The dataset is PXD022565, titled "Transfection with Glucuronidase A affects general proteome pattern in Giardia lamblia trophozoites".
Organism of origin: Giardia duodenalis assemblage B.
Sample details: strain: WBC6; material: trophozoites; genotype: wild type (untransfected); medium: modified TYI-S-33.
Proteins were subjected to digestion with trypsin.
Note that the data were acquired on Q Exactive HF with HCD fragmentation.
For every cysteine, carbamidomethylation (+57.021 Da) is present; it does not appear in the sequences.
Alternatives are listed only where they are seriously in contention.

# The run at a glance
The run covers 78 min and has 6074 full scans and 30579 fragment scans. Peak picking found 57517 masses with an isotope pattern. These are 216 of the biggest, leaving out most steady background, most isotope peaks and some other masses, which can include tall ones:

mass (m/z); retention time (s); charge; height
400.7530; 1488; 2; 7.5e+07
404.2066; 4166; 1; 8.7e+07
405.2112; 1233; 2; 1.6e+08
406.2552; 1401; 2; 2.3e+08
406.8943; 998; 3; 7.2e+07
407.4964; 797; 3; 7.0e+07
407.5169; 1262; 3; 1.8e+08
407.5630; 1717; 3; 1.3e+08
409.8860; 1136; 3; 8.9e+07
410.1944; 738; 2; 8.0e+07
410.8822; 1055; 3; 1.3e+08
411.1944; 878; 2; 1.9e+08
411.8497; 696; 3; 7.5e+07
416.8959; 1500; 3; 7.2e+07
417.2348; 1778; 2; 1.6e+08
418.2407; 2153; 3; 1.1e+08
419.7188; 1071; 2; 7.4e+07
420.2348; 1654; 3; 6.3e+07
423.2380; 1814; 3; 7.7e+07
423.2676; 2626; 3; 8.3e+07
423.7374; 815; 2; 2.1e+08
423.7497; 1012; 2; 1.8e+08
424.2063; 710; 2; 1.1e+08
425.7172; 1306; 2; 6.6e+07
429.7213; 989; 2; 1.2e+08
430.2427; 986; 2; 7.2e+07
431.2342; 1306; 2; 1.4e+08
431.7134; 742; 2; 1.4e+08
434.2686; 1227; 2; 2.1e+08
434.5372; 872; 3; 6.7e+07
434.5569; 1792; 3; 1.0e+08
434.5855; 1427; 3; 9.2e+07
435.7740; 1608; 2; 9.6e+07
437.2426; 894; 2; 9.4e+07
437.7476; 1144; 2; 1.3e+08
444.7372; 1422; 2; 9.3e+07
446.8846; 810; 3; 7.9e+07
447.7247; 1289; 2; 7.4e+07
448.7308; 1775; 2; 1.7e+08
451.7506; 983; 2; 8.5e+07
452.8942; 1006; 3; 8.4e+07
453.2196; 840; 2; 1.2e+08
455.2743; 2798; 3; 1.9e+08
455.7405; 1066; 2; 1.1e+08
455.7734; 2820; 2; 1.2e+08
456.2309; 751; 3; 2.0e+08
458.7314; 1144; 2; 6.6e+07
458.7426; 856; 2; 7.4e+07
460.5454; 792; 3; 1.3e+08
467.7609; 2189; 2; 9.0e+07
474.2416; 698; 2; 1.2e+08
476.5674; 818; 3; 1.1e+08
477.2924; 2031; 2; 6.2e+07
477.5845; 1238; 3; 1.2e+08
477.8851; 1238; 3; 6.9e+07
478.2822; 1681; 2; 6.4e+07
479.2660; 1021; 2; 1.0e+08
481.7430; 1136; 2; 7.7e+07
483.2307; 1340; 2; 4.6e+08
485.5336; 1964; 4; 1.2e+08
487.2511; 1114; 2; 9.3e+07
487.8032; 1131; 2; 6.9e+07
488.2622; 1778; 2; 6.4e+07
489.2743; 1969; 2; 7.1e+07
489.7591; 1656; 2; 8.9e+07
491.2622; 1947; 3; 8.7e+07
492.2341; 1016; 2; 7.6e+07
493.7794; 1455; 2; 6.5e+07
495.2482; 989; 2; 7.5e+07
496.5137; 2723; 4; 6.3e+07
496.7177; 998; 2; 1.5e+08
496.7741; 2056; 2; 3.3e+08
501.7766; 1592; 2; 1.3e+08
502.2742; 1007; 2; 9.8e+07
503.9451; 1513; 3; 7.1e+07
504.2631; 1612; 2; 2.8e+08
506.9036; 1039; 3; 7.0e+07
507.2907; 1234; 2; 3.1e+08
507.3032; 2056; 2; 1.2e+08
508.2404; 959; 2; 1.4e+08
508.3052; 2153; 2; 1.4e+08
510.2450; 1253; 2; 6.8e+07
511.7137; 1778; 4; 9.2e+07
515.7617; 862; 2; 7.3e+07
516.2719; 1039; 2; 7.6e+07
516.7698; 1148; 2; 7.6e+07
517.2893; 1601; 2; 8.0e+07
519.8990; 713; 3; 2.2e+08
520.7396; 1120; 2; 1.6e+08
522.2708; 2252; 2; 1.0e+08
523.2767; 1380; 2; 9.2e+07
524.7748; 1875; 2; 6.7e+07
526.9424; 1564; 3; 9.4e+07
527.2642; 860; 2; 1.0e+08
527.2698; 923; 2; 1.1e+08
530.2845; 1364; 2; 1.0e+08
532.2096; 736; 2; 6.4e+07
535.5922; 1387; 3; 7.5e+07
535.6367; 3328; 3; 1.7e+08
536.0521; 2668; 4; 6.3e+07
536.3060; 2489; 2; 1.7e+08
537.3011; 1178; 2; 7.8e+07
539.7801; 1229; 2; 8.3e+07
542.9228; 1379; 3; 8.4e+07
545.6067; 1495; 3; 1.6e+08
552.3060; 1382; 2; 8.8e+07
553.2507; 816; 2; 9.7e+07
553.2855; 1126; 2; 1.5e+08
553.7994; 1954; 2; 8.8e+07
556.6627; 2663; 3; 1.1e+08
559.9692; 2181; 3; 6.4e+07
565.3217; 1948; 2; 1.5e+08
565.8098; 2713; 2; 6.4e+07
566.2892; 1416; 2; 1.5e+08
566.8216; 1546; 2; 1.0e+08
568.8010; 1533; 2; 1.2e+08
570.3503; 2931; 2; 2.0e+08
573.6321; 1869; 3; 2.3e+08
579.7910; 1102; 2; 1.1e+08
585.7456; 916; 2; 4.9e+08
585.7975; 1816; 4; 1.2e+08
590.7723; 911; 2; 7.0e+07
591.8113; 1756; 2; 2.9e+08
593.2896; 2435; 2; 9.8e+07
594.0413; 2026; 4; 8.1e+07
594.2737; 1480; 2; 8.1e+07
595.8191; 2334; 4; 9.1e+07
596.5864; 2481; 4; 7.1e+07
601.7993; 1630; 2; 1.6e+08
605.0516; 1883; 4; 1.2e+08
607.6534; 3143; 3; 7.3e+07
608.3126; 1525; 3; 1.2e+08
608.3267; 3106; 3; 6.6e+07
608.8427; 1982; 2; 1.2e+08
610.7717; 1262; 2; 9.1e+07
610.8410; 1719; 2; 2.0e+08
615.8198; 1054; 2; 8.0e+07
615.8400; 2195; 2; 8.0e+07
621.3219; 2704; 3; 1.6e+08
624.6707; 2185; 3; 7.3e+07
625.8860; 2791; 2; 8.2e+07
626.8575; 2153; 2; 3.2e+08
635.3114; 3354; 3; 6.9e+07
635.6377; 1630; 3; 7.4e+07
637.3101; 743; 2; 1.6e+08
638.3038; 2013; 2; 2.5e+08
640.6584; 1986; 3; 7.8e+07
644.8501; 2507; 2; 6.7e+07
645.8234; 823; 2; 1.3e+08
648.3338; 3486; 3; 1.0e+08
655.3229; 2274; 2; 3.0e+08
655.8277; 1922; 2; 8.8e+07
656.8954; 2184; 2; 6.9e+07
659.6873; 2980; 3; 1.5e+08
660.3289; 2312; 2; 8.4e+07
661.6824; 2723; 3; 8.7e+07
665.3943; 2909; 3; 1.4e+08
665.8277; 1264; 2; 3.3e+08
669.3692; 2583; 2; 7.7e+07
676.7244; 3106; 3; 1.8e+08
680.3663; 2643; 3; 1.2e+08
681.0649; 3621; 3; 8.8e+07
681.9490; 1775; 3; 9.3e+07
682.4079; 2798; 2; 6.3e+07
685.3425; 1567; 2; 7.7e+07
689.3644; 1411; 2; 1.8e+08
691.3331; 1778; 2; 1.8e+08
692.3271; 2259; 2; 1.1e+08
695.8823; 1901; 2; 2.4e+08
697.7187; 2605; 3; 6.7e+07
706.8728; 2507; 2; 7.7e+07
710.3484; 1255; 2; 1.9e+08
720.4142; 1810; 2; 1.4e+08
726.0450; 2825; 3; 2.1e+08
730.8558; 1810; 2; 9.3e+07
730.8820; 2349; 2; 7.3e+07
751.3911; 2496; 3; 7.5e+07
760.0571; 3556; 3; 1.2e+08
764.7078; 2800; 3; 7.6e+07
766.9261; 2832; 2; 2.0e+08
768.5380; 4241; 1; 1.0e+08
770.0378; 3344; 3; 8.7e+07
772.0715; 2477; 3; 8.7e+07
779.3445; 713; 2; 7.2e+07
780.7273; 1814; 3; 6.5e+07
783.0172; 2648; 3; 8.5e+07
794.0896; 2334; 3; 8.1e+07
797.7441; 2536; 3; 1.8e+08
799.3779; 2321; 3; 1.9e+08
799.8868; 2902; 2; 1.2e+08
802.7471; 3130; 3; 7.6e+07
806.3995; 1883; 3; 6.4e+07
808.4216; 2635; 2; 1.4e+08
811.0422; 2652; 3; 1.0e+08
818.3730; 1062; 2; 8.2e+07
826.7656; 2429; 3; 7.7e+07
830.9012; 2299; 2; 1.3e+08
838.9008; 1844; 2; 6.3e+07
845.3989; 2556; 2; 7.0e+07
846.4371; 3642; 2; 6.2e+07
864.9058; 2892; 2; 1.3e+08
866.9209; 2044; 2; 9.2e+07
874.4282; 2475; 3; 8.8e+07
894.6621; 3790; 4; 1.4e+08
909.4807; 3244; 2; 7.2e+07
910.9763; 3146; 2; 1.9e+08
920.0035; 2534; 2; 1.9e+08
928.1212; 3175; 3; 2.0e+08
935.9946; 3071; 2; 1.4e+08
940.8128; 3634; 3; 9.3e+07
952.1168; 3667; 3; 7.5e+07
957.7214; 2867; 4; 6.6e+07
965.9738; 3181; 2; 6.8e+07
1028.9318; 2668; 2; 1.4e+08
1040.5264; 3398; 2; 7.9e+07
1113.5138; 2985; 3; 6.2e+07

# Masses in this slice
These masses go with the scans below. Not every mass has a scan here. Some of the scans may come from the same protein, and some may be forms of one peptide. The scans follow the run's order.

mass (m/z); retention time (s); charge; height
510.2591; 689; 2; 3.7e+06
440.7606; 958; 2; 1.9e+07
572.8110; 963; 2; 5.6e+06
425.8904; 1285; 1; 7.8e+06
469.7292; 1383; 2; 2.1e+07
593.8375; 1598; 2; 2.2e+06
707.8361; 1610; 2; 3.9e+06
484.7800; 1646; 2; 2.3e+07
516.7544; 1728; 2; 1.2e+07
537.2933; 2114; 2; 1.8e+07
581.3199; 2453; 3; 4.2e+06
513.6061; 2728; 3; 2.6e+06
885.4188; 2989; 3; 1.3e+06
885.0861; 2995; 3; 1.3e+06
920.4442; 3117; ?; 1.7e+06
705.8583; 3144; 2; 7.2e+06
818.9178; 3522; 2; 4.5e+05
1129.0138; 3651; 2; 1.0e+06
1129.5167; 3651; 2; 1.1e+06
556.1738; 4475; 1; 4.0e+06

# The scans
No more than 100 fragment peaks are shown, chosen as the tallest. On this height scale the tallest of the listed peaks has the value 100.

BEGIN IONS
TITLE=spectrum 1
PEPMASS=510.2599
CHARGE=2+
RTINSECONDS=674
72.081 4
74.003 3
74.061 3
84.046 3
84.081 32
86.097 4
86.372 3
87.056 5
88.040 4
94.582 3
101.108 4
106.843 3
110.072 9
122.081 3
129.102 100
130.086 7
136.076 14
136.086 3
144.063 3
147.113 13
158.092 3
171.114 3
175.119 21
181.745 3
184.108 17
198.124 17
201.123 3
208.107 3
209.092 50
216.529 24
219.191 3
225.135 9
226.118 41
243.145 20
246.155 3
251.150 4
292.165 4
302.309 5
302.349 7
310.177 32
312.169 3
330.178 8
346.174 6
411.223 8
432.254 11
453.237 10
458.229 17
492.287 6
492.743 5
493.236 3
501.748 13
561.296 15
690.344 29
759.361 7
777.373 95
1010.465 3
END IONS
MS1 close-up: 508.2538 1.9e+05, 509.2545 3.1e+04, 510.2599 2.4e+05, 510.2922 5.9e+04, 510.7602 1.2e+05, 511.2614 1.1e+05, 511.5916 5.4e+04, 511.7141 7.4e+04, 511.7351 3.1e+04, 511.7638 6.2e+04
ID: NKSEESVAR
Assignment confidence: 99%
Peak annotations: 72.081 (Imm-V), 84.046 (Imm-E-H2O), 84.081 (Imm-K-NH3), 87.056 (a_1), 101.108 (Imm-K), 158.092 (y_1-NH3), 171.114 (int(VA)), 175.119 (y_1), 225.135 (b_2-H2O), 226.118 (b_2-NH3), 243.145 (b_2), 246.155 (y_2), 312.169 (b_3-H2O), 330.178 (b_3), 432.254 (y_4), 453.237 (y_8++), 501.748 (p-NH3++), 561.296 (y_5), 690.344 (y_6), 759.361 (y_7-H2O), 777.373 (y_7)

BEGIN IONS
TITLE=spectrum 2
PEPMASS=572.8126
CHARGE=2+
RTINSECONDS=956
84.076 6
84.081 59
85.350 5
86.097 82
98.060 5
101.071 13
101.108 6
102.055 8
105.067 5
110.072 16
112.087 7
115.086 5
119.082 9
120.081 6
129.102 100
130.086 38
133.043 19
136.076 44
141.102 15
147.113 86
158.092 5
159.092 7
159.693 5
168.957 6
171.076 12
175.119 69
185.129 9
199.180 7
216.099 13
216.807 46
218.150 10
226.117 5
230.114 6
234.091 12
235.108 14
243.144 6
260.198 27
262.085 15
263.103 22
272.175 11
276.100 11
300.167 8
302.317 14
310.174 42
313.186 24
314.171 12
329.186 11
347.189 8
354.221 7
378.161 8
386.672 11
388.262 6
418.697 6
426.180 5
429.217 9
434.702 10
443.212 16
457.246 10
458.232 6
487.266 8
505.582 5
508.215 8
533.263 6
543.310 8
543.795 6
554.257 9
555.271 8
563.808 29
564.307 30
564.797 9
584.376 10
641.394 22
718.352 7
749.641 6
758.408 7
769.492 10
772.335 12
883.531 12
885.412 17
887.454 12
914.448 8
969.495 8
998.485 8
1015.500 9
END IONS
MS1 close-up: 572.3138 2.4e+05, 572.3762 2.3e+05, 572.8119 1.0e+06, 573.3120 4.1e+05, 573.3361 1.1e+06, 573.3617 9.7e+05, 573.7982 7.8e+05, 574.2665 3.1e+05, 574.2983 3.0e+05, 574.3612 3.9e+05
ID: CTNKGPNLIK
Assignment confidence: 99%
Peak annotations: 84.081 (Imm-K-NH3), 86.097 (Imm-L/I), 101.108 (Imm-K), 129.102 (y_1-H2O), 130.086 (y_1-NH3), 133.043 (a_1), 147.113 (y_1), 234.091 (a_2), 260.198 (y_2), 262.085 (b_2), 300.167 (int(NKG)), 378.161 (b_7-NH3++), 386.672 (b_7++), 434.702 (b_8-NH3++), 443.212 (b_8++), 563.808 (p-H2O++), 564.307 (p-NH3++), 584.376 (y_5), 641.394 (y_6), 769.492 (y_7), 772.335 (b_7), 883.531 (y_8), 885.412 (b_8), 998.485 (b_9)

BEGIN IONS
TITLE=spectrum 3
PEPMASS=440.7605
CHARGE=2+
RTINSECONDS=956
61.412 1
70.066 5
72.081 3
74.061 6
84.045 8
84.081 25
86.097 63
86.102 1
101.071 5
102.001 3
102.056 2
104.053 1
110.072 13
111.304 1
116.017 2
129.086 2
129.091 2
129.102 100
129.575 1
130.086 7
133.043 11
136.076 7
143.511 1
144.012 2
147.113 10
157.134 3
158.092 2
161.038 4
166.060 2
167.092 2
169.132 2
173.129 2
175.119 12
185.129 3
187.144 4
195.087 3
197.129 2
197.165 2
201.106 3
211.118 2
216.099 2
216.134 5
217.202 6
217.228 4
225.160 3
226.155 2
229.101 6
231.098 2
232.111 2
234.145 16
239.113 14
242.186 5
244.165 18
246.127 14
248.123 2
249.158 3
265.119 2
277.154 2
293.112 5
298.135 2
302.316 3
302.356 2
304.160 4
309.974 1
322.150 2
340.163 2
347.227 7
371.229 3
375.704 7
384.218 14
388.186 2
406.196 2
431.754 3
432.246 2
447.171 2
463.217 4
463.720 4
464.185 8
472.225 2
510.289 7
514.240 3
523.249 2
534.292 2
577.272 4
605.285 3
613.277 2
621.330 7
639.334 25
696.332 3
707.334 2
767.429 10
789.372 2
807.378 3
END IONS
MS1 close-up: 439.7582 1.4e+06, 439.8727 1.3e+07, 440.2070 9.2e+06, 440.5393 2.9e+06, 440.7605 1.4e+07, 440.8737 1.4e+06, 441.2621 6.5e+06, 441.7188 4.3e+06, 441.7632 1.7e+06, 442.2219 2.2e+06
ID: LKEYLSK
Assignment confidence: 99%
Peak annotations: 84.045 (Imm-E-H2O), 84.081 (Imm-K-NH3), 86.097 (Imm-L/I), 102.056 (Imm-E), 129.102 (y_1-H2O), 130.086 (y_1-NH3), 136.076 (Imm-Y), 147.113 (y_1), 216.134 (y_2-H2O), 225.160 (b_2-NH3), 234.145 (y_2), 242.186 (b_2), 347.227 (y_3), 371.229 (b_3), 375.704 (y_6-NH3++), 384.218 (y_6++), 388.186 (int(EYL-H2O)), 406.196 (int(EYL)), 431.754 (p-H2O++), 432.246 (p-NH3++), 510.289 (y_4), 534.292 (b_4), 621.330 (y_5-H2O), 639.334 (y_5), 767.429 (y_6)

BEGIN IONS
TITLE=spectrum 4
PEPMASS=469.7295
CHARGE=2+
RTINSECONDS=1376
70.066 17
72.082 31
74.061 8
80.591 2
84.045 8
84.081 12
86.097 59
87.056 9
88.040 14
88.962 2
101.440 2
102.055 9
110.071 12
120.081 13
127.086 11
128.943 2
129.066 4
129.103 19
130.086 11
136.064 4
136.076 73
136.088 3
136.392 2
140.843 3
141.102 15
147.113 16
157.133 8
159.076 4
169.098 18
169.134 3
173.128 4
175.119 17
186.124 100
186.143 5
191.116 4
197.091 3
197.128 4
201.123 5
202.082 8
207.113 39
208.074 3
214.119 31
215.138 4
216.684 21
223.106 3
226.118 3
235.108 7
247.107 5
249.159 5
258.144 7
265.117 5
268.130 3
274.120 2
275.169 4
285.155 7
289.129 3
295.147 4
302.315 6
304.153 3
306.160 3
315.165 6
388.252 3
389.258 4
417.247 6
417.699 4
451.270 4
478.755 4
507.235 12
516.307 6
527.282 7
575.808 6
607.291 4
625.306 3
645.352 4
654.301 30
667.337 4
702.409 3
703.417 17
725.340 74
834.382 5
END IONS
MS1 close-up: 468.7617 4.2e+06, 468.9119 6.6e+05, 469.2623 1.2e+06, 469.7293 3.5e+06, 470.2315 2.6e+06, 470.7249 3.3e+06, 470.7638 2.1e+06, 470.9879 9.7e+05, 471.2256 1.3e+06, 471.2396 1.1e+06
ID: NVAFSNMR
Assignment confidence: 99%
Peak annotations: 72.082 (Imm-V), 87.056 (a_1), 120.081 (Imm-F), 175.119 (y_1), 186.124 (a_2), 197.091 (b_2-NH3), 214.119 (b_2), 268.130 (b_3-NH3), 285.155 (b_3), 289.129 (y_2-NH3), 306.160 (y_2), 507.235 (y_4), 654.301 (y_5), 725.340 (y_6)

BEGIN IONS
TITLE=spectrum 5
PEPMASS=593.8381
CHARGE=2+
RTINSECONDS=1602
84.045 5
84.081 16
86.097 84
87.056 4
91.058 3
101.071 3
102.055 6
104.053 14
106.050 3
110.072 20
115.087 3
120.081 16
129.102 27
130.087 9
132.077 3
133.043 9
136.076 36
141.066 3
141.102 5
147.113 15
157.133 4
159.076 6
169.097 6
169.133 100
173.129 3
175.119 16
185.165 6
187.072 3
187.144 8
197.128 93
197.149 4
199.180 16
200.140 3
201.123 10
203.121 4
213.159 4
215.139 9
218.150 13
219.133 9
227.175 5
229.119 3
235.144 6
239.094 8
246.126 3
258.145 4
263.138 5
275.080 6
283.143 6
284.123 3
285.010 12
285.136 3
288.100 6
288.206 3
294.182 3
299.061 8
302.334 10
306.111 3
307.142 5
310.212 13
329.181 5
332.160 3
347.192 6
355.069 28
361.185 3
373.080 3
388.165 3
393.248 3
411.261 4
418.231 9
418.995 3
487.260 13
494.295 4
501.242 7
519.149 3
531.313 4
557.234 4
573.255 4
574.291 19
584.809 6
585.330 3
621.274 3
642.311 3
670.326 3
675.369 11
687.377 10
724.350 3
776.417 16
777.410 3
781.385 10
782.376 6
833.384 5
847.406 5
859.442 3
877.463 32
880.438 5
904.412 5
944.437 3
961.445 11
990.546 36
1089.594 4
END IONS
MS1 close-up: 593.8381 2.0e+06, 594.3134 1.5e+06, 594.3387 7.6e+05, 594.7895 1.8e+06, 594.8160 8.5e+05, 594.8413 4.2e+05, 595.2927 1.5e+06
ID: PVITTGSIAEAK
Assignment confidence: 99%
Peak annotations: 84.045 (Imm-E-H2O), 84.081 (Imm-K-NH3), 86.097 (Imm-L/I), 102.055 (Imm-E), 129.102 (y_1-H2O), 130.087 (y_1-NH3), 141.066 (int(TG-H2O)), 147.113 (y_1), 159.076 (int(TG)), 169.133 (a_2), 185.165 (int(VI-CO)), 187.144 (int(IT-CO)), 197.128 (b_2), 200.140 (y_2-H2O), 201.123 (y_2-NH3), 213.159 (int(VI)), 215.139 (int(IT)), 218.150 (y_2), 258.145 (int(GSI)), 310.212 (b_3), 329.181 (y_3-H2O), 347.192 (y_3), 393.248 (b_4-H2O), 411.261 (b_4), 418.231 (y_4), 487.260 (y_10-NH3++), 494.295 (b_5-H2O), 531.313 (y_5), 585.330 (p-NH3++), 675.369 (y_7), 776.417 (y_8), 877.463 (y_9), 990.546 (y_10)

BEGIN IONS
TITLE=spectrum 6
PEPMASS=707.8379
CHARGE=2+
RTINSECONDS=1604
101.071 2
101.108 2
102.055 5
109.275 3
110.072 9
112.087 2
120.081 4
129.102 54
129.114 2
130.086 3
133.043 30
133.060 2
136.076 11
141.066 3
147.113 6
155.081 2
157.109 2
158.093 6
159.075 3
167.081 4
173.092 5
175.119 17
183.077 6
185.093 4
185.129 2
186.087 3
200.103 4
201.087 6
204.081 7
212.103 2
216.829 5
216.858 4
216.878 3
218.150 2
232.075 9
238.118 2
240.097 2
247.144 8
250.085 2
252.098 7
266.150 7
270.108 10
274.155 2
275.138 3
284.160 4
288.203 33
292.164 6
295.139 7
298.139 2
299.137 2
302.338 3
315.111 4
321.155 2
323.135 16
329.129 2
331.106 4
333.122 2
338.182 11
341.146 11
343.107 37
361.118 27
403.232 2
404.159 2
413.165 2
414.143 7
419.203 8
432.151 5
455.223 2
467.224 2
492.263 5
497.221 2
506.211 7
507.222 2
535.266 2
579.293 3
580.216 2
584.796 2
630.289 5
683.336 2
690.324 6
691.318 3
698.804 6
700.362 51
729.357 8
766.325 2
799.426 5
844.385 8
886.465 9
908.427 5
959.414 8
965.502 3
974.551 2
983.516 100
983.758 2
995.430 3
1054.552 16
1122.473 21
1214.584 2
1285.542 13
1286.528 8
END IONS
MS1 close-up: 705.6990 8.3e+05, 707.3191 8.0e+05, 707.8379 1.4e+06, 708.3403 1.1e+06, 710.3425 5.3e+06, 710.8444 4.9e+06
ID: EACAPSVPAEDIR
Assignment confidence: 99%
Peak annotations: 102.055 (a_1), 112.087 (Imm-R-NH3), 129.114 (Imm-R), 133.043 (Imm-C(cam)), 157.109 (y_1-H2O), 158.093 (y_1-NH3), 167.081 (int(PS-H2O)), 173.092 (a_2), 175.119 (y_1), 183.077 (b_2-H2O), 185.093 (int(PS)), 201.087 (b_2), 204.081 (int(AC-CO)), 232.075 (int(AC)), 266.150 (int(PSV-H2O)), 284.160 (int(PSV)), 288.203 (y_2), 298.139 (int(PAE)), 329.129 (int(CAP)), 333.122 (a_3), 343.107 (b_3-H2O), 361.118 (b_3), 403.232 (y_3), 404.159 (a_4), 413.165 (int(PAED)), 414.143 (b_4-H2O), 432.151 (b_4), 492.263 (y_9++), 683.336 (y_6-NH3), 700.362 (y_6), 799.426 (y_7), 886.465 (y_8), 965.502 (y_9-H2O), 983.516 (y_9), 1054.552 (y_10), 1214.584 (y_11)
Probable second peptide in the scan: KYYDDVYEYR/2 at m/z 707.32, with 292.164 (b_2), 338.182 (y_2), 467.224 (y_3), 630.289 (y_4), 729.357 (y_5), 844.385 (y_6), 959.414 (y_7), 1122.473 (y_8), 1285.542 (y_9)

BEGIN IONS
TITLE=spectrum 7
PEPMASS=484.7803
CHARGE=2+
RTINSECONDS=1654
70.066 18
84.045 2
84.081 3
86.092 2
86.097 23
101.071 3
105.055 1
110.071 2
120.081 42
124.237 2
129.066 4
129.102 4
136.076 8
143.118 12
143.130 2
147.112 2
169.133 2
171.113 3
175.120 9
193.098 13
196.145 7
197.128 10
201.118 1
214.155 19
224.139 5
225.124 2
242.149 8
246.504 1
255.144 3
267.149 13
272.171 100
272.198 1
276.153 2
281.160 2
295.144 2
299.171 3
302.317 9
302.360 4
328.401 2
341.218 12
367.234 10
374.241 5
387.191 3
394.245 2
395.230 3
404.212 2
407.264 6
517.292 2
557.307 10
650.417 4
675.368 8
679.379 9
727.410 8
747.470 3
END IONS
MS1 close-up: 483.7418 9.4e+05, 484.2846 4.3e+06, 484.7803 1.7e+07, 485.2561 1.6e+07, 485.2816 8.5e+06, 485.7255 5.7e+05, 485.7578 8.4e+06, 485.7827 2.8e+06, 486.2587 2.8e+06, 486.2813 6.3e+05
ID: QIGIAVDPR
Assignment confidence: 99%
Peak annotations: 70.066 (Imm-P), 84.045 (Imm-Q-NH3), 86.097 (Imm-L/I), 101.071 (a_1), 143.118 (int(IG-CO)), 171.113 (int(IG)), 175.120 (y_1), 214.155 (a_2), 224.139 (b_2-H2O), 225.124 (b_2-NH3), 242.149 (b_2), 255.144 (y_2-NH3), 272.171 (y_2), 281.160 (b_3-H2O), 299.171 (b_3), 341.218 (int(GIAV)), 394.245 (b_4-H2O), 395.230 (b_4-NH3), 557.307 (y_5), 679.379 (b_7-H2O), 727.410 (y_7)

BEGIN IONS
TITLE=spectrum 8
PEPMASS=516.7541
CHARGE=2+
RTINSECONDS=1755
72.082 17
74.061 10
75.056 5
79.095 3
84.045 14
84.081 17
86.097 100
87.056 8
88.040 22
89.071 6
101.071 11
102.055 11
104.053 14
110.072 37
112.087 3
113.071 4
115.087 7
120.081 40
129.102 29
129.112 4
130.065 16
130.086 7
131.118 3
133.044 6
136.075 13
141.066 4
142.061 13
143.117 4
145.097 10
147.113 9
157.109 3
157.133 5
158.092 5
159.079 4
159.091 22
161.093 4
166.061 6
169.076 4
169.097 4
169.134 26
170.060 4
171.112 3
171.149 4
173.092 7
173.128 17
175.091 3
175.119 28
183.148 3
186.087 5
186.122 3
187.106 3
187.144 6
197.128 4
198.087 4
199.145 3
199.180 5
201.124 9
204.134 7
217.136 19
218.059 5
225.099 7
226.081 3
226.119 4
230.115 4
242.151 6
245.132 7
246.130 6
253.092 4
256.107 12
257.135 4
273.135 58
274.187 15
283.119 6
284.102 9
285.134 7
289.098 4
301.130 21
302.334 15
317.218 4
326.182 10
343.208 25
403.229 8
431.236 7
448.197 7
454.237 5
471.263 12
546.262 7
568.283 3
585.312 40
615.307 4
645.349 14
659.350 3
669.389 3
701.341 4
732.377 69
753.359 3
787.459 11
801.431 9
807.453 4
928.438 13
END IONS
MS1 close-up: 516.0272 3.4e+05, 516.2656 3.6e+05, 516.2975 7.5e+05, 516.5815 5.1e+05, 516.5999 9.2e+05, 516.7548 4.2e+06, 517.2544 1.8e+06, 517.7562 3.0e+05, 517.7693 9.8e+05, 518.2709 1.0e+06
ID: NWFNQPAR
Assignment confidence: 99%
Peak annotations: 84.045 (Imm-Q-NH3), 87.056 (a_1), 101.071 (Imm-Q), 112.087 (Imm-R-NH3), 120.081 (Imm-F), 129.112 (Imm-R), 157.109 (y_1-H2O), 158.092 (y_1-NH3), 159.091 (Imm-W), 175.119 (y_1), 273.135 (a_2), 283.119 (b_2-H2O), 284.102 (b_2-NH3), 301.130 (b_2), 326.182 (y_3-NH3), 343.208 (y_3), 448.197 (b_3), 454.237 (y_4-NH3), 471.263 (y_4), 568.283 (y_5-NH3), 585.312 (y_5), 732.377 (y_6)

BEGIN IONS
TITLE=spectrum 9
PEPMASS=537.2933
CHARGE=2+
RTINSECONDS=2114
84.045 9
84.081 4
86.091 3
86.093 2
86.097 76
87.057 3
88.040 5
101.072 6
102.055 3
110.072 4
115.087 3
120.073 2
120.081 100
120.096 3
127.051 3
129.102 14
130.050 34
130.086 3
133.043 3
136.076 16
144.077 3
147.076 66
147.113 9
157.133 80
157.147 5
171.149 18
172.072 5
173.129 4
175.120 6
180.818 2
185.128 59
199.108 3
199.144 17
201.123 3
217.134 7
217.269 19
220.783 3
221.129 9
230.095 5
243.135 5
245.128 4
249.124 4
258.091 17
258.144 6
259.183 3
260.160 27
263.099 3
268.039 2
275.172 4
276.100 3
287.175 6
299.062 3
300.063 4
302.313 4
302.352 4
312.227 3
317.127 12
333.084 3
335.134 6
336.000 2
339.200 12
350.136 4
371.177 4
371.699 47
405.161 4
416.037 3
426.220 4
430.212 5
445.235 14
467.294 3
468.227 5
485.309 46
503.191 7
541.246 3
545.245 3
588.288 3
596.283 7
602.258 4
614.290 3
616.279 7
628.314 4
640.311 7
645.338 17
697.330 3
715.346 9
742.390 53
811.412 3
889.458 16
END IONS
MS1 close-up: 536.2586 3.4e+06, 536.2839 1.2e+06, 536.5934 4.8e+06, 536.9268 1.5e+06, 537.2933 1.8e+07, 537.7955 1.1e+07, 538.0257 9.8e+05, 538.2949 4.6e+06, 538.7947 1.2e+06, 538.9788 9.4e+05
ID: AIFPCPLQK
Assignment confidence: 99%
Peak annotations: 84.045 (Imm-Q-NH3), 84.081 (Imm-K-NH3), 86.097 (Imm-L/I), 101.072 (Imm-Q), 120.081 (Imm-F), 129.102 (y_1-H2O), 130.086 (y_1-NH3), 133.043 (Imm-C(cam)), 147.113 (y_1), 157.133 (a_2), 185.128 (b_2), 217.134 (int(FP-CO)), 230.095 (int(PC-CO)), 245.128 (int(FP)), 258.091 (int(PC)), 258.144 (y_2-NH3), 275.172 (y_2), 339.200 (int(PLQ)), 371.177 (int(CPL)), 371.699 (y_6++), 405.161 (int(FPC)), 445.235 (y_7++), 468.227 (int(PCPL)), 485.309 (y_4), 596.283 (int(PCPLQ)), 628.314 (y_5-NH3), 645.338 (y_5), 742.390 (y_6), 889.458 (y_7)
Probable second peptide in the scan: NGYISDFAVVDNHR/3 at m/z 536.26, with 172.072 (b_2), 175.120 (y_1), 335.134 (b_3), 426.220 (y_3), 541.246 (y_4), 640.311 (y_5)

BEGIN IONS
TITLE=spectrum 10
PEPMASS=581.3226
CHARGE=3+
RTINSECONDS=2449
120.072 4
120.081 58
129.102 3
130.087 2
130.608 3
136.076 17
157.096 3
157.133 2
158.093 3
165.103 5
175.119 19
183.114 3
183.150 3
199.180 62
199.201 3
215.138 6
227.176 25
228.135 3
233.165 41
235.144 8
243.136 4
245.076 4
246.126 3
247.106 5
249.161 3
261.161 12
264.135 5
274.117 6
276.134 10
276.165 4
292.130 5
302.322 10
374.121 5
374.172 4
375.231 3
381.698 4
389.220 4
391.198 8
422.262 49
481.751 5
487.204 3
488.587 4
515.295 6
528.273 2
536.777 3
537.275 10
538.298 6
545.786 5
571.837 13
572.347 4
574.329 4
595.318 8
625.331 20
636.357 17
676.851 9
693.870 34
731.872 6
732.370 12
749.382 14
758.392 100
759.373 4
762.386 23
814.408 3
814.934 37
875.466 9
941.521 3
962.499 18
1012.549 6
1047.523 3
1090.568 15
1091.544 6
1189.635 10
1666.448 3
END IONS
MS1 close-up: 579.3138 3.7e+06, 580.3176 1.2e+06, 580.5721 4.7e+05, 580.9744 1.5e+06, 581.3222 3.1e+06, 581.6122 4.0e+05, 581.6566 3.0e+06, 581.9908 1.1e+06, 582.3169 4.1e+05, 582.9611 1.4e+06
ID: ILEDEIADLRGTVAAR
Assignment confidence: 90%
Peak annotations: 158.093 (y_1-NH3), 175.119 (y_1), 199.180 (a_2), 215.138 (int(LE-CO)), 227.176 (b_2), 243.136 (int(LE)), 245.076 (int(ED)), 374.121 (int(EDE)), 422.262 (y_8++), 487.204 (int(LEDE)), 515.295 (y_10++), 571.837 (y_11++), 574.329 (y_6), 636.357 (y_12++), 693.870 (y_13++), 749.382 (y_14-H2O++), 758.392 (y_14++), 814.934 (y_15++), 941.521 (y_9-NH3), 1012.549 (y_10-NH3)
Probable second peptide in the scan: LFQYVQSLHSYVTR/3 at m/z 580.97, with 261.161 (b_2), 276.165 (y_2), 389.220 (b_3), 538.298 (y_4), 625.331 (y_5), 762.386 (y_6), 962.499 (y_8), 1090.568 (y_9), 1189.635 (y_10)

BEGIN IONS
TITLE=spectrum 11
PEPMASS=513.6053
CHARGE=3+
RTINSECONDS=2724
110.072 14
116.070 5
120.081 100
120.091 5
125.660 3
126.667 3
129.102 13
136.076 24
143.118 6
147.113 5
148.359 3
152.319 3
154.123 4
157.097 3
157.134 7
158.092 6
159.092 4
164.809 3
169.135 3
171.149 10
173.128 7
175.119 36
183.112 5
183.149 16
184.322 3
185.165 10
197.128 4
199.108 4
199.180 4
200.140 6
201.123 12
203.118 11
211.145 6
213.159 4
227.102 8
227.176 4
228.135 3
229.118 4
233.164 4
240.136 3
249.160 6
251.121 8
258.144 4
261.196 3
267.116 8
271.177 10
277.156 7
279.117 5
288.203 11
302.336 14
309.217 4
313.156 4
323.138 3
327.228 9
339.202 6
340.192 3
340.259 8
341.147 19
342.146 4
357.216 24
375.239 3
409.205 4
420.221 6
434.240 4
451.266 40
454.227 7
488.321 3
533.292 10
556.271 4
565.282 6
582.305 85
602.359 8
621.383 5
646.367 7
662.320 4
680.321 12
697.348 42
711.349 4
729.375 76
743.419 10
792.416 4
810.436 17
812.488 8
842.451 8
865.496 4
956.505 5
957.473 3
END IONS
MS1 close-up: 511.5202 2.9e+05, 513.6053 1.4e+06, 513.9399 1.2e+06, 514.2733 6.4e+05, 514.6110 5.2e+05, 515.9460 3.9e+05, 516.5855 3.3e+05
ID: KEVPENLFMYLR
Assignment confidence: 99%
Peak annotations: 120.081 (Imm-F), 136.076 (Imm-Y), 158.092 (y_1-NH3), 169.135 (int(VP-CO)), 175.119 (y_1), 197.128 (int(VP)), 199.108 (int(PE-CO)), 200.140 (int(NL-CO)), 201.123 (int(EV-CO)), 227.102 (int(PE)), 228.135 (int(NL)), 229.118 (int(EV)), 240.136 (b_2-H2O), 249.160 (int(YL-CO)), 251.121 (int(FM-CO)), 258.144 (b_2), 271.177 (y_2-NH3), 277.156 (int(YL)), 279.117 (int(FM)), 288.203 (y_2), 339.202 (b_3-H2O), 340.192 (b_3-NH3), 341.147 (int(PEN)), 357.216 (b_3), 434.240 (y_3-NH3), 451.266 (y_3), 454.227 (int(PENL)), 565.282 (y_4-NH3), 582.305 (y_4), 680.321 (b_6-NH3), 697.348 (b_6), 729.375 (y_5), 792.416 (b_7-H2O), 810.436 (b_7), 842.451 (y_6), 956.505 (y_7)

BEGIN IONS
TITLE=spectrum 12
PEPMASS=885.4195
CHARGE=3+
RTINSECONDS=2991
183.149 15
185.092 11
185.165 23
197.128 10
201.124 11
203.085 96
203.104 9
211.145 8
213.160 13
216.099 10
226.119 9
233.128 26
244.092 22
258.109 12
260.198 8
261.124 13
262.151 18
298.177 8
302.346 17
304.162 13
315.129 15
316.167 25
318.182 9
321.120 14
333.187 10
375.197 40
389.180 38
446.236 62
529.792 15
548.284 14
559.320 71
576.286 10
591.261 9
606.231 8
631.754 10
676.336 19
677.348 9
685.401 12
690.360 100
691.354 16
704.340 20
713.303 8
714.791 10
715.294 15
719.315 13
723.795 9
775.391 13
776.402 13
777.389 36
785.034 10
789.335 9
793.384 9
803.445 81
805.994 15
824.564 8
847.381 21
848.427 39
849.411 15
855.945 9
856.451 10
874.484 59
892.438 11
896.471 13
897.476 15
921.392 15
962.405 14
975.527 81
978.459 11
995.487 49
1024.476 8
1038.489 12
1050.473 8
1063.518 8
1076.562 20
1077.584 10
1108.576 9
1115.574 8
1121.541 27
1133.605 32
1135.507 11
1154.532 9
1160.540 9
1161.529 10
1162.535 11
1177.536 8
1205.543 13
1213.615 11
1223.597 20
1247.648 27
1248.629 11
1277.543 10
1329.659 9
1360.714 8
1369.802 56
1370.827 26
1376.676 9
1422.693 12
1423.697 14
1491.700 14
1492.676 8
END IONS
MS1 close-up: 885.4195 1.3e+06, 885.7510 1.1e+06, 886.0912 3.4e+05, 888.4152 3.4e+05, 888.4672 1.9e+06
ID: AMLPYQGCLQDENGTTALMLAAER as its M+1 isotope
Assignment confidence: 99%
Peak annotations: 183.149 (int(LP-CO)), 185.092 (int(TT-H2O)), 203.085 (b_2), 203.104 (int(TT)), 211.145 (int(LP)), 216.099 (int(QD-CO)), 233.128 (int(PY-CO)), 244.092 (int(QD)), 261.124 (int(PY)), 304.162 (y_2), 316.167 (b_3), 375.197 (y_3), 389.180 (int(PYQ)), 446.236 (y_4), 529.792 (y_10-H2O++), 559.320 (y_5), 576.286 (b_5), 606.231 (int(PYQGC)), 690.360 (y_6), 704.340 (b_6), 719.315 (int(PYQGCL)), 803.445 (y_7), 874.484 (y_8), 921.392 (b_8), 975.527 (y_9), 1076.562 (y_10), 1115.574 (y_11-H2O), 1133.605 (y_11), 1160.540 (y_21-H2O++), 1162.535 (b_10), 1247.648 (y_12), 1277.543 (b_11), 1376.676 (y_13), 1491.700 (y_14)

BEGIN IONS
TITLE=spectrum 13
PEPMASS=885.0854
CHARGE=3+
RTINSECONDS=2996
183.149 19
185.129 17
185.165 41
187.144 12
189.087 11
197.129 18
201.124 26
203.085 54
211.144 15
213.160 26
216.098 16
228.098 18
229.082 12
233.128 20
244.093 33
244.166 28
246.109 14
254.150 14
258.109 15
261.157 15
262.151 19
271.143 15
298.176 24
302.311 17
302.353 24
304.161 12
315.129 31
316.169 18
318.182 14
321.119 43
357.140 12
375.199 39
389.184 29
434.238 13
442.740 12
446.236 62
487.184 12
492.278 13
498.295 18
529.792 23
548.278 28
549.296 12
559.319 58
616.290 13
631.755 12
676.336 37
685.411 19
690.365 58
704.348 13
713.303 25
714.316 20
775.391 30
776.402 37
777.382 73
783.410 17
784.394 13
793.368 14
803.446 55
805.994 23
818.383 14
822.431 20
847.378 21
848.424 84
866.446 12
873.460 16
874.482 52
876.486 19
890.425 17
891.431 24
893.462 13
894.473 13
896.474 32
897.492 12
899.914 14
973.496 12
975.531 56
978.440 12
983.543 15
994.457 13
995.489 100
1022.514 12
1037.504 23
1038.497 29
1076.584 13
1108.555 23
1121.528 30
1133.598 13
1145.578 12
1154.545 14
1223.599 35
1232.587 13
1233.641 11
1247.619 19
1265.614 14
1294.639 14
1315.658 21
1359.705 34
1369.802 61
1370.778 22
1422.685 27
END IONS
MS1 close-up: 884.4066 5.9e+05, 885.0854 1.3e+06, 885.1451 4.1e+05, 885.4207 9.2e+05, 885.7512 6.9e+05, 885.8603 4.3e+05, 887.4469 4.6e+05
ID: AMLPYQGCLQDENGTTALMLAAER
Assignment confidence: 99%
Peak annotations: 203.085 (b_2), 304.161 (y_2), 316.169 (b_3), 375.199 (y_3), 389.184 (int(PYQ)), 446.236 (y_4), 529.792 (y_10-H2O++), 559.319 (y_5), 690.365 (y_6), 704.348 (b_6), 803.446 (y_7), 874.482 (y_8), 975.531 (y_9), 1076.584 (y_10), 1133.598 (y_11)

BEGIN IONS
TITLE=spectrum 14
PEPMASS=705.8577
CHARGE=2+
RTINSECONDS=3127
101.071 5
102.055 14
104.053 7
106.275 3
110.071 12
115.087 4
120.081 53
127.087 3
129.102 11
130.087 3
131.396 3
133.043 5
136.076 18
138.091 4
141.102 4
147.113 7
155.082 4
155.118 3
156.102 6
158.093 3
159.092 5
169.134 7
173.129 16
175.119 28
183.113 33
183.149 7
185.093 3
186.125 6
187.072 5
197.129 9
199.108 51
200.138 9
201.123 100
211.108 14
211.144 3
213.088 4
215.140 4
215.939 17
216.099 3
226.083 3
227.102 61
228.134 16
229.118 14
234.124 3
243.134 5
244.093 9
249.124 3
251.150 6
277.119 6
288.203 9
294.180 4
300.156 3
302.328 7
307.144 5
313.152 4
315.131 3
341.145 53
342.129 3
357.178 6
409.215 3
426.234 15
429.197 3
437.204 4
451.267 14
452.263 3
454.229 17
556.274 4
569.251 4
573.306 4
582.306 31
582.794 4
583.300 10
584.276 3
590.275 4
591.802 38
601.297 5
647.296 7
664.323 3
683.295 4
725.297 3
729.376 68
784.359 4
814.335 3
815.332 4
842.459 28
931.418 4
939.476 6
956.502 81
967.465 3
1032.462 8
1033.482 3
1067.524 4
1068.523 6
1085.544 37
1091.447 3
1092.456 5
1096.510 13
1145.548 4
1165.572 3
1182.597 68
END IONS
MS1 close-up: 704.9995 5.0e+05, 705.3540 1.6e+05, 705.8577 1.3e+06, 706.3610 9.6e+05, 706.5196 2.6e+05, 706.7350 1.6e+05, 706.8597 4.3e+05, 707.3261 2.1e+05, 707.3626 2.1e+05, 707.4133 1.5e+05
Relative to scan 11, this peptide measures about 128.09 Da lighter. The peaks in common include that scan's y_1, y_2, y_3, y_4, y_5, y_6 and y_7. Moved by the same mass: scan 11's b_3 to 229.118 (b_2 here), b_6 to 569.251 (b_5 here).
ID: EVPENLFMYLR
Assignment confidence: 99%
Peak annotations: 102.055 (a_1), 104.053 (Imm-M), 120.081 (Imm-F), 136.076 (Imm-Y), 158.093 (y_1-NH3), 169.134 (int(VP-CO)), 175.119 (y_1), 197.129 (int(VP)), 199.108 (int(PE-CO)), 200.138 (int(NL-CO)), 201.123 (a_2), 211.108 (b_2-H2O), 216.099 (int(EN-CO)), 226.083 (int(EN-H2O)), 227.102 (int(PE)), 228.134 (int(NL)), 229.118 (b_2), 244.093 (int(EN)), 288.203 (y_2), 341.145 (int(PEN)), 357.178 (int(ENL)), 437.204 (b_4-H2O), 451.267 (y_3), 454.229 (int(PENL)), 569.251 (b_5), 582.306 (y_4), 582.794 (y_9-H2O++), 591.802 (y_9++), 601.297 (int(PENLF)), 729.376 (y_5), 842.459 (y_6), 939.476 (y_7-NH3), 956.502 (y_7), 1067.524 (y_8-H2O), 1068.523 (y_8-NH3), 1085.544 (y_8), 1165.572 (y_9-NH3), 1182.597 (y_9)

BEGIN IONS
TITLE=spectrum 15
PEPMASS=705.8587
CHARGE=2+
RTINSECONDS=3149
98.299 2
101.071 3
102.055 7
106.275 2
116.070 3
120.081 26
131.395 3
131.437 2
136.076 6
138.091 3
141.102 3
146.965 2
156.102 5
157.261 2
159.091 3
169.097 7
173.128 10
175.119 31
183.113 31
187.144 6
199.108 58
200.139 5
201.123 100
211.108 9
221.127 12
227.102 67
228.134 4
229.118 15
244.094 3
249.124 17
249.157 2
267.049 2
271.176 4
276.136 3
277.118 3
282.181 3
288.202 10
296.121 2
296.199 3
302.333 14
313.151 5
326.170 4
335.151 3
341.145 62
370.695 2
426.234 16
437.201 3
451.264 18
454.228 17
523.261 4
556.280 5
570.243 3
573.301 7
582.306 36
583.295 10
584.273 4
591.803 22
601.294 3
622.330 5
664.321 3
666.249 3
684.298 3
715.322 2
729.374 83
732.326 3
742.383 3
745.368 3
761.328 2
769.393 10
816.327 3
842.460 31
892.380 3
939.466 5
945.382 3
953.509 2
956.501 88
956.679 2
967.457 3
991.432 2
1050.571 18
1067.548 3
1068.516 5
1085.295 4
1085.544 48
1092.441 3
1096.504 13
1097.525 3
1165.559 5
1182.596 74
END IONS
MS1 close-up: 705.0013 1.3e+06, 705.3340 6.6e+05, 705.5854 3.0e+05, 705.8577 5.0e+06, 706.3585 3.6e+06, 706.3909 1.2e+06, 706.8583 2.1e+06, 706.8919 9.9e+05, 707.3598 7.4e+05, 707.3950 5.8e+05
Same precursor as scan 14 and at about the same time. The peaks in common include scan 14's y_3, y_4, y_5, y_6, y_7, y_8, y_9 and y_9++.
ID: EVPENLFMYLR
Assignment confidence: 99%
Peak annotations: 102.055 (a_1), 120.081 (Imm-F), 136.076 (Imm-Y), 175.119 (y_1), 199.108 (int(PE-CO)), 200.139 (int(NL-CO)), 201.123 (a_2), 211.108 (b_2-H2O), 227.102 (int(PE)), 228.134 (int(NL)), 229.118 (b_2), 244.094 (int(EN)), 271.176 (y_2-NH3), 288.202 (y_2), 326.170 (b_3), 341.145 (int(PEN)), 437.201 (b_4-H2O), 451.264 (y_3), 454.228 (int(PENL)), 582.306 (y_4), 591.803 (y_9++), 601.294 (int(PENLF)), 729.374 (y_5), 842.460 (y_6), 939.466 (y_7-NH3), 956.501 (y_7), 1068.516 (y_8-NH3), 1085.544 (y_8), 1165.559 (y_9-NH3), 1182.596 (y_9)
Probable second peptide in the scan: TFLPAIFVGYQR/2 at m/z 706.39, with 249.124 (b_2), 523.261 (y_4), 622.330 (y_5), 769.393 (y_6), 1050.571 (y_9)

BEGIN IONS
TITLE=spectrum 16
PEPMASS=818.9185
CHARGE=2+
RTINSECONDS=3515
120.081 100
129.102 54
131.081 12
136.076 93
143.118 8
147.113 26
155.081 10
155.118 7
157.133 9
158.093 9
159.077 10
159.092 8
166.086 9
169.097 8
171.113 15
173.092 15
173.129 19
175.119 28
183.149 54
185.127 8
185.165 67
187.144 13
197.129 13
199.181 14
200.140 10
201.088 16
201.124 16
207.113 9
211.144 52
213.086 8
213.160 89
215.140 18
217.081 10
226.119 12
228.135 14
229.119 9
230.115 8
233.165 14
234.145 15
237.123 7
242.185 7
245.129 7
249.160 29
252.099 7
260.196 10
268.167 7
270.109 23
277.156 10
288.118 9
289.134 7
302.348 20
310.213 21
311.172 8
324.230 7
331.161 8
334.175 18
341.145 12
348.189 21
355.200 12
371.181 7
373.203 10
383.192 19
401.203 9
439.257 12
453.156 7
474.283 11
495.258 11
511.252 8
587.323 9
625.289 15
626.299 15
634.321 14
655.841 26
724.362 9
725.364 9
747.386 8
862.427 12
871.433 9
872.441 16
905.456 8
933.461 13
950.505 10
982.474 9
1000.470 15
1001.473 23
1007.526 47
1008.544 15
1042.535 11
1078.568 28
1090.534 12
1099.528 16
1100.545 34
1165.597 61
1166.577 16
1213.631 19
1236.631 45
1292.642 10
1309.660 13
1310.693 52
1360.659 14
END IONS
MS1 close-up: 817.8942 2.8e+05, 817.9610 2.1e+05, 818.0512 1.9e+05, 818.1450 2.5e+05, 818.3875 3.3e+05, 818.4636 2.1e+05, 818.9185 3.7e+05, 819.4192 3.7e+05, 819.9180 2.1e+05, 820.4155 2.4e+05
ID: EASIASAGSIFEWLR
Assignment confidence: 98%
Peak annotations: 120.081 (Imm-F), 158.093 (y_1-NH3), 159.092 (Imm-W), 173.092 (a_2), 175.119 (y_1), 201.088 (b_2), 230.115 (int(ASA)), 270.109 (b_3-H2O), 288.118 (b_3), 383.192 (b_4-H2O), 401.203 (b_4), 474.283 (y_3), 495.258 (y_8-H2O++), 950.505 (y_7), 1007.526 (y_8), 1078.568 (y_9), 1165.597 (y_10), 1236.631 (y_11)
Probable second peptide in the scan: VLLPLVEFVNYNSK/2 at m/z 817.96, with 147.113 (y_1), 213.160 (b_2), 234.145 (y_2), 348.189 (y_3), 511.252 (y_4), 625.289 (y_5), 724.362 (y_6), 871.433 (y_7), 1000.470 (y_8)

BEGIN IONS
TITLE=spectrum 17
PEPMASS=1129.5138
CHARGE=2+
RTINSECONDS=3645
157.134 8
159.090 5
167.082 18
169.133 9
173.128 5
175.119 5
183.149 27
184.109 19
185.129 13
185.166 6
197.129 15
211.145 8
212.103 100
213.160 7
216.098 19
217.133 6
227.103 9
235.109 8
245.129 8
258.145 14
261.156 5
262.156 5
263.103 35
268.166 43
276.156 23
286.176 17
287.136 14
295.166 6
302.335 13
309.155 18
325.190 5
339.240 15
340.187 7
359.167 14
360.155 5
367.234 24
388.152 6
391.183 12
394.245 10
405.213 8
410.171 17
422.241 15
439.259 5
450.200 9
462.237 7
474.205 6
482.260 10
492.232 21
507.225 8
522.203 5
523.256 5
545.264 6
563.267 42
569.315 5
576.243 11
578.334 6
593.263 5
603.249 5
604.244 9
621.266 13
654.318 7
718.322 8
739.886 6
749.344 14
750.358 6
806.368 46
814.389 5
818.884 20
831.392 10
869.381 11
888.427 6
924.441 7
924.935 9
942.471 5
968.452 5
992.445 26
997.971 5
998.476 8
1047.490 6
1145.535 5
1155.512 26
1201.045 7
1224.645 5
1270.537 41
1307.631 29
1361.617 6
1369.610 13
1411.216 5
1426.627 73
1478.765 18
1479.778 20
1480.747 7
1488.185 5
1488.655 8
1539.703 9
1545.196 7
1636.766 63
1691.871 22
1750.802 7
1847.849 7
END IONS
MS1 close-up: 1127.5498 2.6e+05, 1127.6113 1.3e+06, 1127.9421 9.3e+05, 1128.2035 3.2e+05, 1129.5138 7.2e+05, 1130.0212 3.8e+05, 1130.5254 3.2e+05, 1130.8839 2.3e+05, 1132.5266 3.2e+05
ID: FDFPNPIGVDYWGWATDEK as its M+1 isotope
Assignment confidence: 99%
Peak annotations: 159.090 (Imm-W), 183.149 (int(PI-CO)), 184.109 (int(PN-CO)), 211.145 (int(PI)), 212.103 (int(PN)), 217.133 (int(FP-CO)), 235.109 (a_2), 245.129 (int(FP)), 258.145 (y_2-H2O), 263.103 (b_2), 268.166 (int(PIG)), 276.156 (y_2), 309.155 (int(PNP)), 325.190 (int(NPI)), 360.155 (int(DFP)), 367.234 (int(PIGV)), 391.183 (y_3), 410.171 (b_3), 422.241 (int(PNPI)), 482.260 (int(PIGVD)), 492.232 (y_4), 507.225 (b_4), 545.264 (y_5-H2O), 563.267 (y_5), 578.334 (int(PNPIGV)), 603.249 (b_5-H2O), 604.244 (b_5-NH3), 621.266 (b_5), 718.322 (b_6), 749.344 (y_6), 806.368 (y_7), 818.884 (y_14++), 831.392 (b_7), 888.427 (b_8), 924.441 (y_16++), 924.935 (y_16++ isotope), 992.445 (y_8), 997.971 (y_17++), 998.476 (y_17++ isotope), 1155.512 (y_9), 1270.537 (y_10), 1369.610 (y_11), 1426.627 (y_12), 1539.703 (y_13), 1636.766 (y_14), 1750.802 (y_15), 1847.849 (y_16)

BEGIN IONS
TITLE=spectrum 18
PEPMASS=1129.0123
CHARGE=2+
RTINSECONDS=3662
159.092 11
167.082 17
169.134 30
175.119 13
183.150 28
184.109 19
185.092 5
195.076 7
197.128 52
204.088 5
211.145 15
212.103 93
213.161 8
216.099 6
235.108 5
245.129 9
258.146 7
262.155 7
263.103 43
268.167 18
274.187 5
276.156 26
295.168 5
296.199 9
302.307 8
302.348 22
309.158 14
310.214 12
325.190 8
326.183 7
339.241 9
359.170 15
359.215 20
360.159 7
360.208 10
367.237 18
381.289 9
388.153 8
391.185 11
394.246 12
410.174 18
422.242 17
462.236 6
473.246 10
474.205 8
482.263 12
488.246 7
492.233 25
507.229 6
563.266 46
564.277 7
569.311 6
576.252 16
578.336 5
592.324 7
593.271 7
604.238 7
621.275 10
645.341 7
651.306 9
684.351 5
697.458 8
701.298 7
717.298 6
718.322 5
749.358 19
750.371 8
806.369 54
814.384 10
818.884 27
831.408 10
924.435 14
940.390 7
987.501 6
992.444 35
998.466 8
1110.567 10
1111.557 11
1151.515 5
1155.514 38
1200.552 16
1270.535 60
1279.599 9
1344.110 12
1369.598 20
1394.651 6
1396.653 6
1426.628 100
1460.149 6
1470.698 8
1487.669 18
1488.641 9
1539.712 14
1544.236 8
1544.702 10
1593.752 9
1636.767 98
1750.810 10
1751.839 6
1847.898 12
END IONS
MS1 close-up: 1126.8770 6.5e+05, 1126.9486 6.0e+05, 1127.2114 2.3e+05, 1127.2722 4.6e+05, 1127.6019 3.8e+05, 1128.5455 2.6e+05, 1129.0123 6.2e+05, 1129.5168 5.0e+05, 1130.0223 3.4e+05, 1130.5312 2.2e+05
ID: FDFPNPIGVDYWGWATDEK
Assignment confidence: 99%
Peak annotations: 159.092 (Imm-W), 183.150 (int(PI-CO)), 184.109 (int(PN-CO)), 211.145 (int(PI)), 212.103 (int(PN)), 235.108 (a_2), 245.129 (int(FP)), 258.146 (y_2-H2O), 263.103 (b_2), 268.167 (int(PIG)), 276.156 (y_2), 309.158 (int(PNP)), 325.190 (int(NPI)), 359.170 (int(FPN)), 360.159 (int(DFP)), 367.237 (int(PIGV)), 391.185 (y_3), 410.174 (b_3), 422.242 (int(PNPI)), 482.263 (int(PIGVD)), 492.233 (y_4), 507.229 (b_4), 563.266 (y_5), 593.271 (a_5), 604.238 (b_5-NH3), 621.275 (b_5), 701.298 (b_6-NH3), 718.322 (b_6), 749.358 (y_6), 806.369 (y_7), 814.384 (b_7-NH3), 818.884 (y_14++), 831.408 (b_7), 924.435 (y_16++), 987.501 (b_9), 992.444 (y_8), 1155.514 (y_9), 1270.535 (y_10), 1369.598 (y_11), 1426.628 (y_12), 1539.712 (y_13), 1636.767 (y_14), 1750.810 (y_15)

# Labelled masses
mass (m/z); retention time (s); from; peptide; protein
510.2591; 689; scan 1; NKSEESVAR; 60S ribosomal protein L13 (A0A132NTI3)
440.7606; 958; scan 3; LKEYLSK; 60S ribosomal protein L13 (A0A132NTI3)
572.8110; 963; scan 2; CTNKGPNLIK; 60S ribosomal protein L13 (A0A132NTI3)
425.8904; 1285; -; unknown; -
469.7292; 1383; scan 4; NVAFSNMR; 60S ribosomal protein L13 (A0A132NTI3)
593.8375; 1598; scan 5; PVITTGSIAEAK; 60S ribosomal protein L13 (A0A132NTI3)
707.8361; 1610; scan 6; EACAPSVPAEDIR; -
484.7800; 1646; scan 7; QIGIAVDPR; 60S ribosomal protein L13 (A0A132NTI3)
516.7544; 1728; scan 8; NWFNQPAR; 60S ribosomal protein L13 (A0A132NTI3)
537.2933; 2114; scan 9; AIFPCPLQK; 60S ribosomal protein L13 (A0A132NTI3)
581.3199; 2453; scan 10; ILEDEIADLRGTVAAR; -
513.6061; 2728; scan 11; KEVPENLFMYLR; 60S ribosomal protein L13 (A0A132NTI3)
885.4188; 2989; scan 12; AMLPYQGCLQDENGTTALMLAAER as its M+1 isotope; -
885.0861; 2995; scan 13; AMLPYQGCLQDENGTTALMLAAER; -
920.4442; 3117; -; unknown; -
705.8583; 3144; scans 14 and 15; EVPENLFMYLR; 60S ribosomal protein L13 (A0A132NTI3)
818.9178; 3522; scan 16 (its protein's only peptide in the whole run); EASIASAGSIFEWLR; glycerol kinase (A0A132NTZ7) (rests on one peptide)
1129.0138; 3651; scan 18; FDFPNPIGVDYWGWATDEK; -
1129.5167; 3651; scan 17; FDFPNPIGVDYWGWATDEK as its M+1 isotope; -
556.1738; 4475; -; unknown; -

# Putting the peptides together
- Scans 1, 2, 3, 4, 5, 7, 8, 9, 11, 14 and 15: 10 peptides of 60S ribosomal protein L13 (QR46_2621, A0A132NTI3). These scans cover residues 41-48, 52-69, 83-91, 130-138, 141-149, 154-160 and 191-214 of its 243 residues.